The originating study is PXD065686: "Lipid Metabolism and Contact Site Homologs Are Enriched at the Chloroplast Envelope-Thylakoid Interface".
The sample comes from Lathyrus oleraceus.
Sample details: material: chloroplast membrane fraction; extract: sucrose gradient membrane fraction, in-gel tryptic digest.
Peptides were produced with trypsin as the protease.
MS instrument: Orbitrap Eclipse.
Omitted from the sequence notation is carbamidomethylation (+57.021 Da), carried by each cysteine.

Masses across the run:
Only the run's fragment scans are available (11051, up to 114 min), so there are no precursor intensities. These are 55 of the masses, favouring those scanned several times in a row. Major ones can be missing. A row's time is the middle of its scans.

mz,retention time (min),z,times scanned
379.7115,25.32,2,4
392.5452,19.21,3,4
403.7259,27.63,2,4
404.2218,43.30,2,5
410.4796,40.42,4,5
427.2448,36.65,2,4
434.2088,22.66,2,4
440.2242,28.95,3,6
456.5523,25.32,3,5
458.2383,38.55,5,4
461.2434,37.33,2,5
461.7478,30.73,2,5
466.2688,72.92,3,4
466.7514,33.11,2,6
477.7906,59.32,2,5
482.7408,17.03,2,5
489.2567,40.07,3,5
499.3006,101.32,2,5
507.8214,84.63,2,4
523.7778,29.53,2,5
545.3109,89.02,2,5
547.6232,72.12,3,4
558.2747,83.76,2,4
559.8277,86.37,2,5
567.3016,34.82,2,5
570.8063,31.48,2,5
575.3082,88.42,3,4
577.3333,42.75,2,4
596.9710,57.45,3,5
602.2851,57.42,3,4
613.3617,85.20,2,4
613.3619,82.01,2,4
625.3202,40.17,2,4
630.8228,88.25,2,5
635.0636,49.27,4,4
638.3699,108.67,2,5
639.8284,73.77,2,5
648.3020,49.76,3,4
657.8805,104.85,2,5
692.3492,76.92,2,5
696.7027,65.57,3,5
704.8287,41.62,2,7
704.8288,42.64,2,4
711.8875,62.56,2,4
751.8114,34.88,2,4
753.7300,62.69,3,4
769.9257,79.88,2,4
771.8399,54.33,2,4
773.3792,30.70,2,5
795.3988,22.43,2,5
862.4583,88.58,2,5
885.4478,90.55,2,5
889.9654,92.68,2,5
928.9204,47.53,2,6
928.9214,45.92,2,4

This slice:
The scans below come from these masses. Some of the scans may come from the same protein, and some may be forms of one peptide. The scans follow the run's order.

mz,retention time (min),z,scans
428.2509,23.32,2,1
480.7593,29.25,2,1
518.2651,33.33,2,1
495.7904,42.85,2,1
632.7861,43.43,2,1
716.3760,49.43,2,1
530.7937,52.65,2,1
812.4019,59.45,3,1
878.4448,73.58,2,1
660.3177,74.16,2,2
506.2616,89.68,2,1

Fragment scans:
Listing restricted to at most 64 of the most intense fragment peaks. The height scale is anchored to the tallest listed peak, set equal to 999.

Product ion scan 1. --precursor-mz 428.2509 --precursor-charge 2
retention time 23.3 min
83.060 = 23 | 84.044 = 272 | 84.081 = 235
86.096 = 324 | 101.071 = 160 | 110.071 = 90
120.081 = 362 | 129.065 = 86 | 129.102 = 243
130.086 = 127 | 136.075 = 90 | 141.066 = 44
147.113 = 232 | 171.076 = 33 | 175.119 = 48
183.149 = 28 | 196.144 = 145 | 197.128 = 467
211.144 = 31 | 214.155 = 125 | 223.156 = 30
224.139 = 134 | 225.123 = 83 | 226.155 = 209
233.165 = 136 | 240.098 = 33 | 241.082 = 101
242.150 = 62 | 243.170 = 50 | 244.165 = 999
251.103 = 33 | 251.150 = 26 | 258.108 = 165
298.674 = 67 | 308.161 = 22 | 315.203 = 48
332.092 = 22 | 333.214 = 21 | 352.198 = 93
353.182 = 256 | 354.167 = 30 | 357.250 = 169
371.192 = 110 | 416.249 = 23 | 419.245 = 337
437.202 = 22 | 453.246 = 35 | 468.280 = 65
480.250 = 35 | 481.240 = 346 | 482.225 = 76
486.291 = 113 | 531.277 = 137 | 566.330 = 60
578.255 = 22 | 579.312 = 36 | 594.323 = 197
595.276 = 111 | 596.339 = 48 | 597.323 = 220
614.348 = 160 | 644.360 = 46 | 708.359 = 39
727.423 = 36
Assignment: QLQELPK [0.99]
Annotated peaks: 147.113 (y1 +K); 244.165 (y2 +P); 357.250 (y3 +L); 486.291 (y4 +E); 614.348 (y5 +Q); 242.150 (b2 +QL); 129.102 (y1-H2O); 130.086 (y1-NH3); 226.155 (y2-H2O); 468.280 (y4-H2O); 596.339 (y5-H2O); 597.323 (y5-NH3); 298.674 (y5-H2O++); 224.139 (b2-H2O); 225.123 (b2-NH3); 352.198 (b3-H2O); 353.182 (b3-NH3); 481.240 (b4-H2O); 482.225 (b4-NH3); 594.323 (b5-H2O); 101.071 (a1); 214.155 (a2); 419.245 (precursor-H2O++); 183.149 (internal LP-CO); 211.144 (internal LP); 240.098 (internal QE-H2O); 258.108 (internal QE); 371.192 (internal LQE); 84.044 (immonium E-H2O); 84.081 (immonium K-NH3); 86.096 (immonium L/I)
Probable co-eluting peptide: FIDM(ox)SVK/2 at m/z 428.22, with 333.214 (y3); 480.250 (y4); 595.276 (y5); 708.359 (y6)

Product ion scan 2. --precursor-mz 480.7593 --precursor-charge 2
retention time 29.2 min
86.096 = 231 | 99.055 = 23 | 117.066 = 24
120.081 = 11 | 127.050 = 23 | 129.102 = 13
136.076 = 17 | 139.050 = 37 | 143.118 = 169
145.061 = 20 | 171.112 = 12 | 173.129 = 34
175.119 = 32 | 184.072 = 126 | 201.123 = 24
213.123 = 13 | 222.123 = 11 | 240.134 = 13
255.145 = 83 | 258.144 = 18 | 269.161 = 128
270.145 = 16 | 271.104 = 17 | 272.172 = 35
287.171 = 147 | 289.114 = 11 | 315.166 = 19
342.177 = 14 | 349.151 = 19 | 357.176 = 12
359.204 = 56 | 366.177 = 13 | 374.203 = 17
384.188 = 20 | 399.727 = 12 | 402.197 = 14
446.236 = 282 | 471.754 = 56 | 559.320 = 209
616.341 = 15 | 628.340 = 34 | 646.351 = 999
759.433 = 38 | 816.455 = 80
Assignment: GSGISLSSPR [0.99]
Annotated peaks: 175.119 (y1 +R); 272.172 (y2 +P); 359.204 (y3 +S); 446.236 (y4 +S); 559.320 (y5 +L); 646.351 (y6 +S); 759.433 (y7 +I); 816.455 (y8 +G); 145.061 (b2 +GS); 315.166 (b4 +GI); 402.197 (b5 +S); 255.145 (y2-NH3); 342.177 (y3-NH3); 628.340 (y6-H2O); 399.727 (y8-H2O++); 127.050 (b2-H2O); 184.072 (b3-H2O); 384.188 (b5-H2O); 117.066 (a2); 287.171 (a4); 374.203 (a5); 471.754 (precursor-H2O++); 143.118 (internal GI-CO); 171.112 (internal GI); 173.129 (internal IS-CO); 201.123 (internal IS); 240.134 (internal SGI-H2O); 258.144 (internal SGI); 86.096 (immonium L/I)

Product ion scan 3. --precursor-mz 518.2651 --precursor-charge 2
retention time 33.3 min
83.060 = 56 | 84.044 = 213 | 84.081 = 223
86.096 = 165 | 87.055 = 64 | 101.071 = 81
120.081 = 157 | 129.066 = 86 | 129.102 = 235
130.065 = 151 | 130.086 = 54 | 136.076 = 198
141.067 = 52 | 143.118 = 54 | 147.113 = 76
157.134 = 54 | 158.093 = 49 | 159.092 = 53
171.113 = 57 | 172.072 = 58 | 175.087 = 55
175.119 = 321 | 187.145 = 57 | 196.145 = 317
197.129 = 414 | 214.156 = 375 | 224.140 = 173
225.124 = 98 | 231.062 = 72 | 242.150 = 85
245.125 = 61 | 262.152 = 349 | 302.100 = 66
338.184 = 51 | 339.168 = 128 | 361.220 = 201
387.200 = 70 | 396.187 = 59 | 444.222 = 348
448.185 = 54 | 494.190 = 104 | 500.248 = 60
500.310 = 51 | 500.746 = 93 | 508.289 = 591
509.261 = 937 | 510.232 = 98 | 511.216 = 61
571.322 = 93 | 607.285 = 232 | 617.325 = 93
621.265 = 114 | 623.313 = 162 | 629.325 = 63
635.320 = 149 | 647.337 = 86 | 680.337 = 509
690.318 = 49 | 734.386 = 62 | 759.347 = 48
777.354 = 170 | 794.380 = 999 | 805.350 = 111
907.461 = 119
Assignment: QLNGDFVSR [0.99]
Annotated peaks: 175.119 (y1 +R); 262.152 (y2 +S); 361.220 (y3 +V); 508.289 (y4 +F); 623.313 (y5 +D); 680.337 (y6 +G); 794.380 (y7 +N); 907.461 (y8 +L); 242.150 (b2 +QL); 158.093 (y1-NH3); 245.125 (y2-NH3); 777.354 (y7-NH3); 224.140 (b2-H2O); 225.124 (b2-NH3); 338.184 (b3-H2O); 339.168 (b3-NH3); 396.187 (b4-NH3); 510.232 (b5-H2O); 511.216 (b5-NH3); 101.071 (a1); 214.156 (a2); 509.261 (precursor-H2O++); 172.072 (internal NG); 84.044 (immonium Q-NH3); 86.096 (immonium L/I); 87.055 (immonium N); 120.081 (immonium F)

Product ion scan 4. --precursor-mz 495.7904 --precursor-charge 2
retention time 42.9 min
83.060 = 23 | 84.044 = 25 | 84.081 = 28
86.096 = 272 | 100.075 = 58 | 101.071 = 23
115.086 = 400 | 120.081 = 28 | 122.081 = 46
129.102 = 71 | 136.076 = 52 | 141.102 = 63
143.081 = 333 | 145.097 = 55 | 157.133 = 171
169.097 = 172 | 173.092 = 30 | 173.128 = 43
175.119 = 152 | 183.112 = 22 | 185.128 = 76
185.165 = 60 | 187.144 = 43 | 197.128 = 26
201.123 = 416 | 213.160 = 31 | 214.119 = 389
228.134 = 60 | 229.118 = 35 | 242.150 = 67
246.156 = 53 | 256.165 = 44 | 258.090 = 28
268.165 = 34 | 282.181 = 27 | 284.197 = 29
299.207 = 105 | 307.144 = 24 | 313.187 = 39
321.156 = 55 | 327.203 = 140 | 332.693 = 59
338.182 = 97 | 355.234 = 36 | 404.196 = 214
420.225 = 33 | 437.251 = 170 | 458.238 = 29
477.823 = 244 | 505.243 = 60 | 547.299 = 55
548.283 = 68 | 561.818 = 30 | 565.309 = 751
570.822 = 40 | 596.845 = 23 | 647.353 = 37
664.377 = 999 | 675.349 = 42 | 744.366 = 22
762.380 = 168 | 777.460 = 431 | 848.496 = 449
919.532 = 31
Assignment: AAALVQVYR [0.99]
Annotated peaks: 175.119 (y1 +R); 338.182 (y2 +Y); 437.251 (y3 +V); 565.309 (y4 +Q); 664.377 (y5 +V); 332.693 (y5++); 777.460 (y6 +L); 848.496 (y7 +A); 919.532 (y8 +A); 143.081 (b2 +AA); 214.119 (b3 +A); 327.203 (b4 +L); 321.156 (y2-NH3); 420.225 (y3-NH3); 547.299 (y4-H2O); 548.283 (y4-NH3); 647.353 (y5-NH3); 115.086 (a2); 299.207 (a4); 157.133 (internal AL-CO); 185.128 (internal AL); 185.165 (internal LV-CO); 213.160 (internal LV); 228.134 (internal VQ); 256.165 (internal AAL); 284.197 (internal ALV); 355.234 (internal AALV); 84.044 (immonium Q-NH3); 86.096 (immonium L/I); 101.071 (immonium Q); 136.076 (immonium Y)

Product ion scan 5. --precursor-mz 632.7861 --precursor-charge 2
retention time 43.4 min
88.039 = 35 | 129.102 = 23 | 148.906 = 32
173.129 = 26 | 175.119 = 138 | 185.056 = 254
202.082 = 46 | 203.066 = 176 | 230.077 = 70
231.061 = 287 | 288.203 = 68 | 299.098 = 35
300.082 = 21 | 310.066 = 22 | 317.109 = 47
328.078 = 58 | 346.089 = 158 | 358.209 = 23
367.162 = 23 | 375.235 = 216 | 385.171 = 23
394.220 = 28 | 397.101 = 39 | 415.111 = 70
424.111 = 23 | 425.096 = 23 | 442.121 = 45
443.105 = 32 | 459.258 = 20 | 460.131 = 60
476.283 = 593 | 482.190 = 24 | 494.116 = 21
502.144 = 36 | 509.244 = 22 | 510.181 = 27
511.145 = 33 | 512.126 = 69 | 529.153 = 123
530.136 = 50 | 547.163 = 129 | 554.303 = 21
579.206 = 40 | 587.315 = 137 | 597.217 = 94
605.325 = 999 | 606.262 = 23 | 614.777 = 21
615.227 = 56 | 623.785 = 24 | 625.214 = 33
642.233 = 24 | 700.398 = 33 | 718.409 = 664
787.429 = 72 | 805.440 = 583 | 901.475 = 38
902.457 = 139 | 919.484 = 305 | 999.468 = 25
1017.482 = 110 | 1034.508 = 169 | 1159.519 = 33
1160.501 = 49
Assignment: DDDNSLETSLR [0.99]
Annotated peaks: 175.119 (y1 +R); 288.203 (y2 +L); 375.235 (y3 +S); 476.283 (y4 +T); 605.325 (y5 +E); 718.409 (y6 +L); 805.440 (y7 +S); 919.484 (y8 +N); 1034.508 (y9 +D); 231.061 (b2 +DD); 346.089 (b3 +D); 460.131 (b4 +N); 547.163 (b5 +S); 358.209 (y3-NH3); 459.258 (y4-NH3); 587.315 (y5-H2O); 700.398 (y6-H2O); 787.429 (y7-H2O); 394.220 (y7-H2O++); 901.475 (y8-H2O); 902.457 (y8-NH3); 1017.482 (y9-NH3); 509.244 (y9-NH3++); 328.078 (b3-H2O); 442.121 (b4-H2O); 443.105 (b4-NH3); 529.153 (b5-H2O); 530.136 (b5-NH3); 642.233 (b6-H2O); 88.039 (a1); 203.066 (a2); 623.785 (precursor-H2O++); 202.082 (internal NS); 230.077 (internal DN); 299.098 (internal DNS-H2O); 317.109 (internal DNS)

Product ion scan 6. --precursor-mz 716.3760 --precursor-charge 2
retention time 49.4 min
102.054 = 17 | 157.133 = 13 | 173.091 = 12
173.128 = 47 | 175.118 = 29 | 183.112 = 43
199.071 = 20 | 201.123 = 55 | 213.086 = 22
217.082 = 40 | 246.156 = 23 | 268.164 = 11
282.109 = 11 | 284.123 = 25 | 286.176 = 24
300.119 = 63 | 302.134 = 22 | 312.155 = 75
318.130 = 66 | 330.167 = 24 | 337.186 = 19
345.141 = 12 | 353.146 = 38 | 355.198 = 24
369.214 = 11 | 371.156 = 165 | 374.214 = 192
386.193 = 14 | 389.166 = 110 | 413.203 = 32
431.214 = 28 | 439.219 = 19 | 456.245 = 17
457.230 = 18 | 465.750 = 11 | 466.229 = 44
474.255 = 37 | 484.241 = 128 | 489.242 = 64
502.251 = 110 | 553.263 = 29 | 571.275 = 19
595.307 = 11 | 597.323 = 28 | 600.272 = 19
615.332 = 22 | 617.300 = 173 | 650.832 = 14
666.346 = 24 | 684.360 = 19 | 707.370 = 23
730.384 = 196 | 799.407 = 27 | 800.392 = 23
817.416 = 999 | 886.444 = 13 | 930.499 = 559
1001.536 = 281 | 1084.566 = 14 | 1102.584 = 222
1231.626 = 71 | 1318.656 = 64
Assignment: ISETAISLQDGAAR [0.99]
Annotated peaks: 175.118 (y1 +R); 246.156 (y2 +A); 374.214 (y4 +GA); 489.242 (y5 +D); 617.300 (y6 +Q); 730.384 (y7 +L); 817.416 (y8 +S); 930.499 (y9 +I); 465.750 (y9++); 1001.536 (y10 +A); 1102.584 (y11 +T); 1231.626 (y12 +E); 1318.656 (y13 +S); 201.123 (b2 +IS); 330.167 (b3 +E); 431.214 (b4 +T); 502.251 (b5 +A); 615.332 (b6 +I); 600.272 (y6-NH3); 799.407 (y8-H2O); 800.392 (y8-NH3); 1084.566 (y11-H2O); 650.832 (y13-H2O++); 183.112 (b2-H2O); 312.155 (b3-H2O); 413.203 (b4-H2O); 484.241 (b5-H2O); 597.323 (b6-H2O); 684.360 (b7-H2O); 173.128 (a2); 474.255 (a5); 707.370 (precursor-H2O++); 173.091 (internal TA); 199.071 (internal SE-H2O); 217.082 (internal SE); 268.164 (internal TAI-H2O); 284.123 (internal ETA-H2O); 286.176 (internal TAI); 300.119 (internal SET-H2O); 302.134 (internal ETA); 318.130 (internal SET); 389.166 (internal SETA); 102.054 (immonium E)

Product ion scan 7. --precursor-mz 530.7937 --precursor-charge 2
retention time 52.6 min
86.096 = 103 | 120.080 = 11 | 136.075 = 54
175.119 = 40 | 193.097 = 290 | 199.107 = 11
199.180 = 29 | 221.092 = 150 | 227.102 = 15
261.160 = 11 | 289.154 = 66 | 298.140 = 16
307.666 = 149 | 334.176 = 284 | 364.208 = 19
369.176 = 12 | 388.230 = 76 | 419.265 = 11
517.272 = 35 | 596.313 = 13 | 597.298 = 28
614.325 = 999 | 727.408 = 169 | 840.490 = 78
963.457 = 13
Assignment: GYLLPEAAAR [0.99]
Annotated peaks: 175.119 (y1 +R); 388.230 (y4 +AAA); 517.272 (y5 +E); 614.325 (y6 +P); 307.666 (y6++); 727.408 (y7 +L); 364.208 (y7++); 840.490 (y8 +L); 221.092 (b2 +GY); 334.176 (b3 +L); 596.313 (y6-H2O); 597.298 (y6-NH3); 193.097 (a2); 199.107 (internal PE-CO); 227.102 (internal PE); 298.140 (internal PEA); 369.176 (internal PEAA); 86.096 (immonium L/I); 136.075 (immonium Y)

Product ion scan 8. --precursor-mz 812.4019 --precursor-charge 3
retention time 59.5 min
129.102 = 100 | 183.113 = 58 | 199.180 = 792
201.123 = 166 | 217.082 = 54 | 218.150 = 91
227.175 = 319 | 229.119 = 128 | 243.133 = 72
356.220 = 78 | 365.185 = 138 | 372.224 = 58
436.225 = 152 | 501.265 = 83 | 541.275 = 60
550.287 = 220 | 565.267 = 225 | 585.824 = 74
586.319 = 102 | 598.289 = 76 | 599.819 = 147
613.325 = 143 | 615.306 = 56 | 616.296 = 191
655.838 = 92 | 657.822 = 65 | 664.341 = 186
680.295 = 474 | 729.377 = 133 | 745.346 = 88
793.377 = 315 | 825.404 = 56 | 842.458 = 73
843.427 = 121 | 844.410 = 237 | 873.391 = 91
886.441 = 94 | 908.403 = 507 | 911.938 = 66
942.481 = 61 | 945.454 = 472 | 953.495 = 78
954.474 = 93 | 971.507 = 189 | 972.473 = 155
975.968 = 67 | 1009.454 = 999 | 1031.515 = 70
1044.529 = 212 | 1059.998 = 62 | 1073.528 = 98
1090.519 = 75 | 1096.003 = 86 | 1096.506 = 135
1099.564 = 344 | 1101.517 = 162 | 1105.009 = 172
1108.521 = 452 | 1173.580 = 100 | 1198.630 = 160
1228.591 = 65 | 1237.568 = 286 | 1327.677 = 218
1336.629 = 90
Assignment: LLEEQKTEQVEVTDIDEAM(ox)AK [0.99]
Annotated peaks: 218.150 (y2 +AK); 365.185 (y3 +M(ox)); 436.225 (y4 +A); 565.267 (y5 +E); 680.295 (y6 +D); 793.377 (y7 +I); 908.403 (y8 +D); 1009.454 (y9 +T); 1108.521 (y10 +V); 1237.568 (y11 +E); 1336.629 (y12 +V); 911.938 (y16++); 975.968 (y17++ +Q); 1105.009 (y19++ +EE); 227.175 (b2 +LL); 356.220 (b3 +E); 613.325 (b5 +EQ); 842.458 (b7 +KT); 971.507 (b8 +E); 1099.564 (b9 +Q); 550.287 (b9++); 1198.630 (b10 +V); 599.819 (b10++); 1327.677 (b11 +E); 664.341 (b11++); 129.102 (y1-H2O); 201.123 (y2-NH3); 372.224 (y4-CH4SO); 501.265 (y5-CH4SO); 616.296 (y6-CH4SO); 729.377 (y7-CH4SO); 844.410 (y8-CH4SO); 945.454 (y9-CH4SO); 1044.529 (y10-CH4SO); 1090.519 (y10-H2O); 1096.003 (y19-H2O++); 1096.506 (y19-NH3++); 953.495 (b8-H2O); 954.474 (b8-NH3); 541.275 (b9-H2O++); 655.838 (b11-NH3++); 199.180 (a2); 217.082 (internal TD); 229.119 (internal VE); 243.133 (internal LE)

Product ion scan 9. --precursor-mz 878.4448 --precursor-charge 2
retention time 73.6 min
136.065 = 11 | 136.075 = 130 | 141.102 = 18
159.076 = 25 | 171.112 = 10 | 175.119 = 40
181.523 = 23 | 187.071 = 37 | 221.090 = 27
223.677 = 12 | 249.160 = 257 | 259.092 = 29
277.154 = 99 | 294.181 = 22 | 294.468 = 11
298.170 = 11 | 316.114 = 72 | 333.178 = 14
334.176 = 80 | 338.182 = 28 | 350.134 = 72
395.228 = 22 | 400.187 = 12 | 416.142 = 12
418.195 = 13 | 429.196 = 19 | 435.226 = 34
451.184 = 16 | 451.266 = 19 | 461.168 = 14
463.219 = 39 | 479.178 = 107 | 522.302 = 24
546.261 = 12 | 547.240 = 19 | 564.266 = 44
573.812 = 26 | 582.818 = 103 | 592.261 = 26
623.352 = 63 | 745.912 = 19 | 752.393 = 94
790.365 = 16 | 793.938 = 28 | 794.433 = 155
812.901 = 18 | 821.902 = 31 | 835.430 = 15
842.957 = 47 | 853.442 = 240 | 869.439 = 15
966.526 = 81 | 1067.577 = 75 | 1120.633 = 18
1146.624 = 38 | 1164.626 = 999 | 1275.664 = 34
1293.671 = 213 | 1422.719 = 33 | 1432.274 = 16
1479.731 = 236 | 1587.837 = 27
Assignment: IYGEEPTLTETALYR [0.99]
Annotated peaks: 175.119 (y1 +R); 338.182 (y2 +Y); 451.266 (y3 +L); 522.302 (y4 +A); 623.352 (y5 +T); 752.393 (y6 +E); 853.442 (y7 +T); 966.526 (y8 +L); 1067.577 (y9 +T); 1164.626 (y10 +P); 582.818 (y10++); 1293.671 (y11 +E); 1422.719 (y12 +E); 1479.731 (y13 +G); 821.902 (y14++ +Y); 277.154 (b2 +IY); 334.176 (b3 +G); 463.219 (b4 +E); 592.261 (b5 +E); 790.365 (b7 +PT); 835.430 (y7-H2O); 1146.624 (y10-H2O); 573.812 (y10-H2O++); 1275.664 (y11-H2O); 812.901 (y14-H2O++); 249.160 (a2); 435.226 (a4); 564.266 (a5); 869.439 (precursor-H2O++); 159.076 (internal GE-CO); 187.071 (internal GE); 221.090 (internal YG); 259.092 (internal EE); 316.114 (internal GEE); 350.134 (internal YGE); 479.178 (internal YGEE); 136.075 (immonium Y)

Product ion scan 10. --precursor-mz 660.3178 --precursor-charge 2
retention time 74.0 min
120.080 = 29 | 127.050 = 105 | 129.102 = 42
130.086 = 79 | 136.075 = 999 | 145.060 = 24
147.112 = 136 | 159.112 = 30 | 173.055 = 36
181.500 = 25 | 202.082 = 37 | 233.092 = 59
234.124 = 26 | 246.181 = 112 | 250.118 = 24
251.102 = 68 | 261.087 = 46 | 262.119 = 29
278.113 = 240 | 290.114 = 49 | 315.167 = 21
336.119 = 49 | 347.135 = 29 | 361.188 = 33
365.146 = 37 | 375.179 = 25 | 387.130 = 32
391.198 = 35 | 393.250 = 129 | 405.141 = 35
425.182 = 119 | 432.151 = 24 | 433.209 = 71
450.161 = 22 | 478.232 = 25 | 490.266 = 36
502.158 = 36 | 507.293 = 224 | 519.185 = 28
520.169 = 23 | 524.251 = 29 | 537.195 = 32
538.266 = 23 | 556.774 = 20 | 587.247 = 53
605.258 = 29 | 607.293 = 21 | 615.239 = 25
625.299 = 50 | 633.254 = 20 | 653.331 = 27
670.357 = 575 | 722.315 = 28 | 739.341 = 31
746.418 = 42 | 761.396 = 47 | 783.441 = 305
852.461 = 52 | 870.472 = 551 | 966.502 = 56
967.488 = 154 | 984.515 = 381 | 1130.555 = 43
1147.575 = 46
Assignment: GDYNSLYNFVK [0.99]
Annotated peaks: 147.112 (y1 +K); 246.181 (y2 +V); 393.250 (y3 +F); 507.293 (y4 +N); 670.357 (y5 +Y); 783.441 (y6 +L); 870.472 (y7 +S); 984.515 (y8 +N); 1147.575 (y9 +Y); 173.055 (b2 +GD); 336.119 (b3 +Y); 450.161 (b4 +N); 537.195 (b5 +S); 129.102 (y1-H2O); 130.086 (y1-NH3); 490.266 (y4-NH3); 653.331 (y5-NH3); 852.461 (y7-H2O); 966.502 (y8-H2O); 967.488 (y8-NH3); 1130.555 (y9-NH3); 432.151 (b4-H2O); 519.185 (b5-H2O); 520.169 (b5-NH3); 633.254 (b6-NH3); 145.060 (a2); 202.082 (internal NS); 234.124 (internal NF-CO); 250.118 (internal YN-CO); 262.119 (internal NF); 278.113 (internal YN); 315.167 (internal NSL); 347.135 (internal YNS-H2O); 361.188 (internal NFV); 365.146 (internal YNS); 391.198 (internal LYN); 425.182 (internal YNF); 478.232 (internal YNSL); 524.251 (internal YNFV); 538.266 (internal LYNF); 120.080 (immonium F); 136.075 (immonium Y)

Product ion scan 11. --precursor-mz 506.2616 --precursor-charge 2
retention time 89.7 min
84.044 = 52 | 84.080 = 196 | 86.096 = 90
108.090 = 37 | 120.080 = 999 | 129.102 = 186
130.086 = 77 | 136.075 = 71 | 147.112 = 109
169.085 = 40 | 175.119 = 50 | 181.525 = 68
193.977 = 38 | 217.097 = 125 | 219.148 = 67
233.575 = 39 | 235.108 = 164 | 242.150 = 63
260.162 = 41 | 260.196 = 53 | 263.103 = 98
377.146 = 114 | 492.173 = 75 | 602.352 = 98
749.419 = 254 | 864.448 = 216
Assignment: FDFNDLLK [0.99]
Annotated peaks: 147.112 (y1 +K); 260.196 (y2 +L); 602.352 (y5 +NDL); 749.419 (y6 +F); 864.448 (y7 +D); 263.103 (b2 +FD); 129.102 (y1-H2O); 130.086 (y1-NH3); 235.108 (a2); 377.146 (internal DFN); 492.173 (internal DFND); 84.080 (immonium K-NH3); 86.096 (immonium L/I); 120.080 (immonium F)

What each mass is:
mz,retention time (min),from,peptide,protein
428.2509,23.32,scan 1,QLQELPK,K(+) efflux antiporter 2 (A0A9D4XHX9)
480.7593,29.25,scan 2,GSGISLSSPR,CGL160/ATPI domain-containing protein (A0A9D4VS79)
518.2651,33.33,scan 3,QLNGDFVSR,CGL160/ATPI domain-containing protein (A0A9D4VS79)
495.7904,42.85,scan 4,AAALVQVYR,CGL160/ATPI domain-containing protein (A0A9D4VS79)
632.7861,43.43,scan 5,DDDNSLETSLR,SAP domain-containing protein (A0A9D4WAX2)
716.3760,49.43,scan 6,ISETAISLQDGAAR,K(+) efflux antiporter 2 (A0A9D4XHX9)
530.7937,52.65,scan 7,GYLLPEAAAR,monodehydroascorbate reductase (NADH) (A0A9D5B5F5)
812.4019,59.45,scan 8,LLEEQKTEQVEVTDIDEAM(ox)AK,Protein PLASTID TRANSCRIPTIONALLY ACTIVE 12 (A0A9D5H068)
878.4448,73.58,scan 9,IYGEEPTLTETALYR,Protein PLASTID TRANSCRIPTIONALLY ACTIVE 12 (A0A9D5H068)
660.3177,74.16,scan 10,GDYNSLYNFVK,Uncharacterized protein (A0A9D5ANP0)
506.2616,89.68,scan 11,FDFNDLLK,signal-recognition-particle GTPase (A0A9D4XQV9)

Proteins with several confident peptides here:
- Scans 1 and 6: 2 peptides of K(+) efflux antiporter 2 (KIW84_045189, A0A9D4XHX9). These scans cover residues 154-167 and 548-554 of its 1171 residues.
- Scans 2, 3 and 4: 3 peptides of CGL160/ATPI domain-containing protein (KIW84_074385, A0A9D4VS79). These scans cover residues 73-81, 253-262 and 301-309 of its 322 residues.
- Scans 8 and 9: 2 peptides of Protein PLASTID TRANSCRIPTIONALLY ACTIVE 12 (KIW84_015143, A0A9D5H068). These scans cover residues 261-275 and 425-445 of its 536 residues.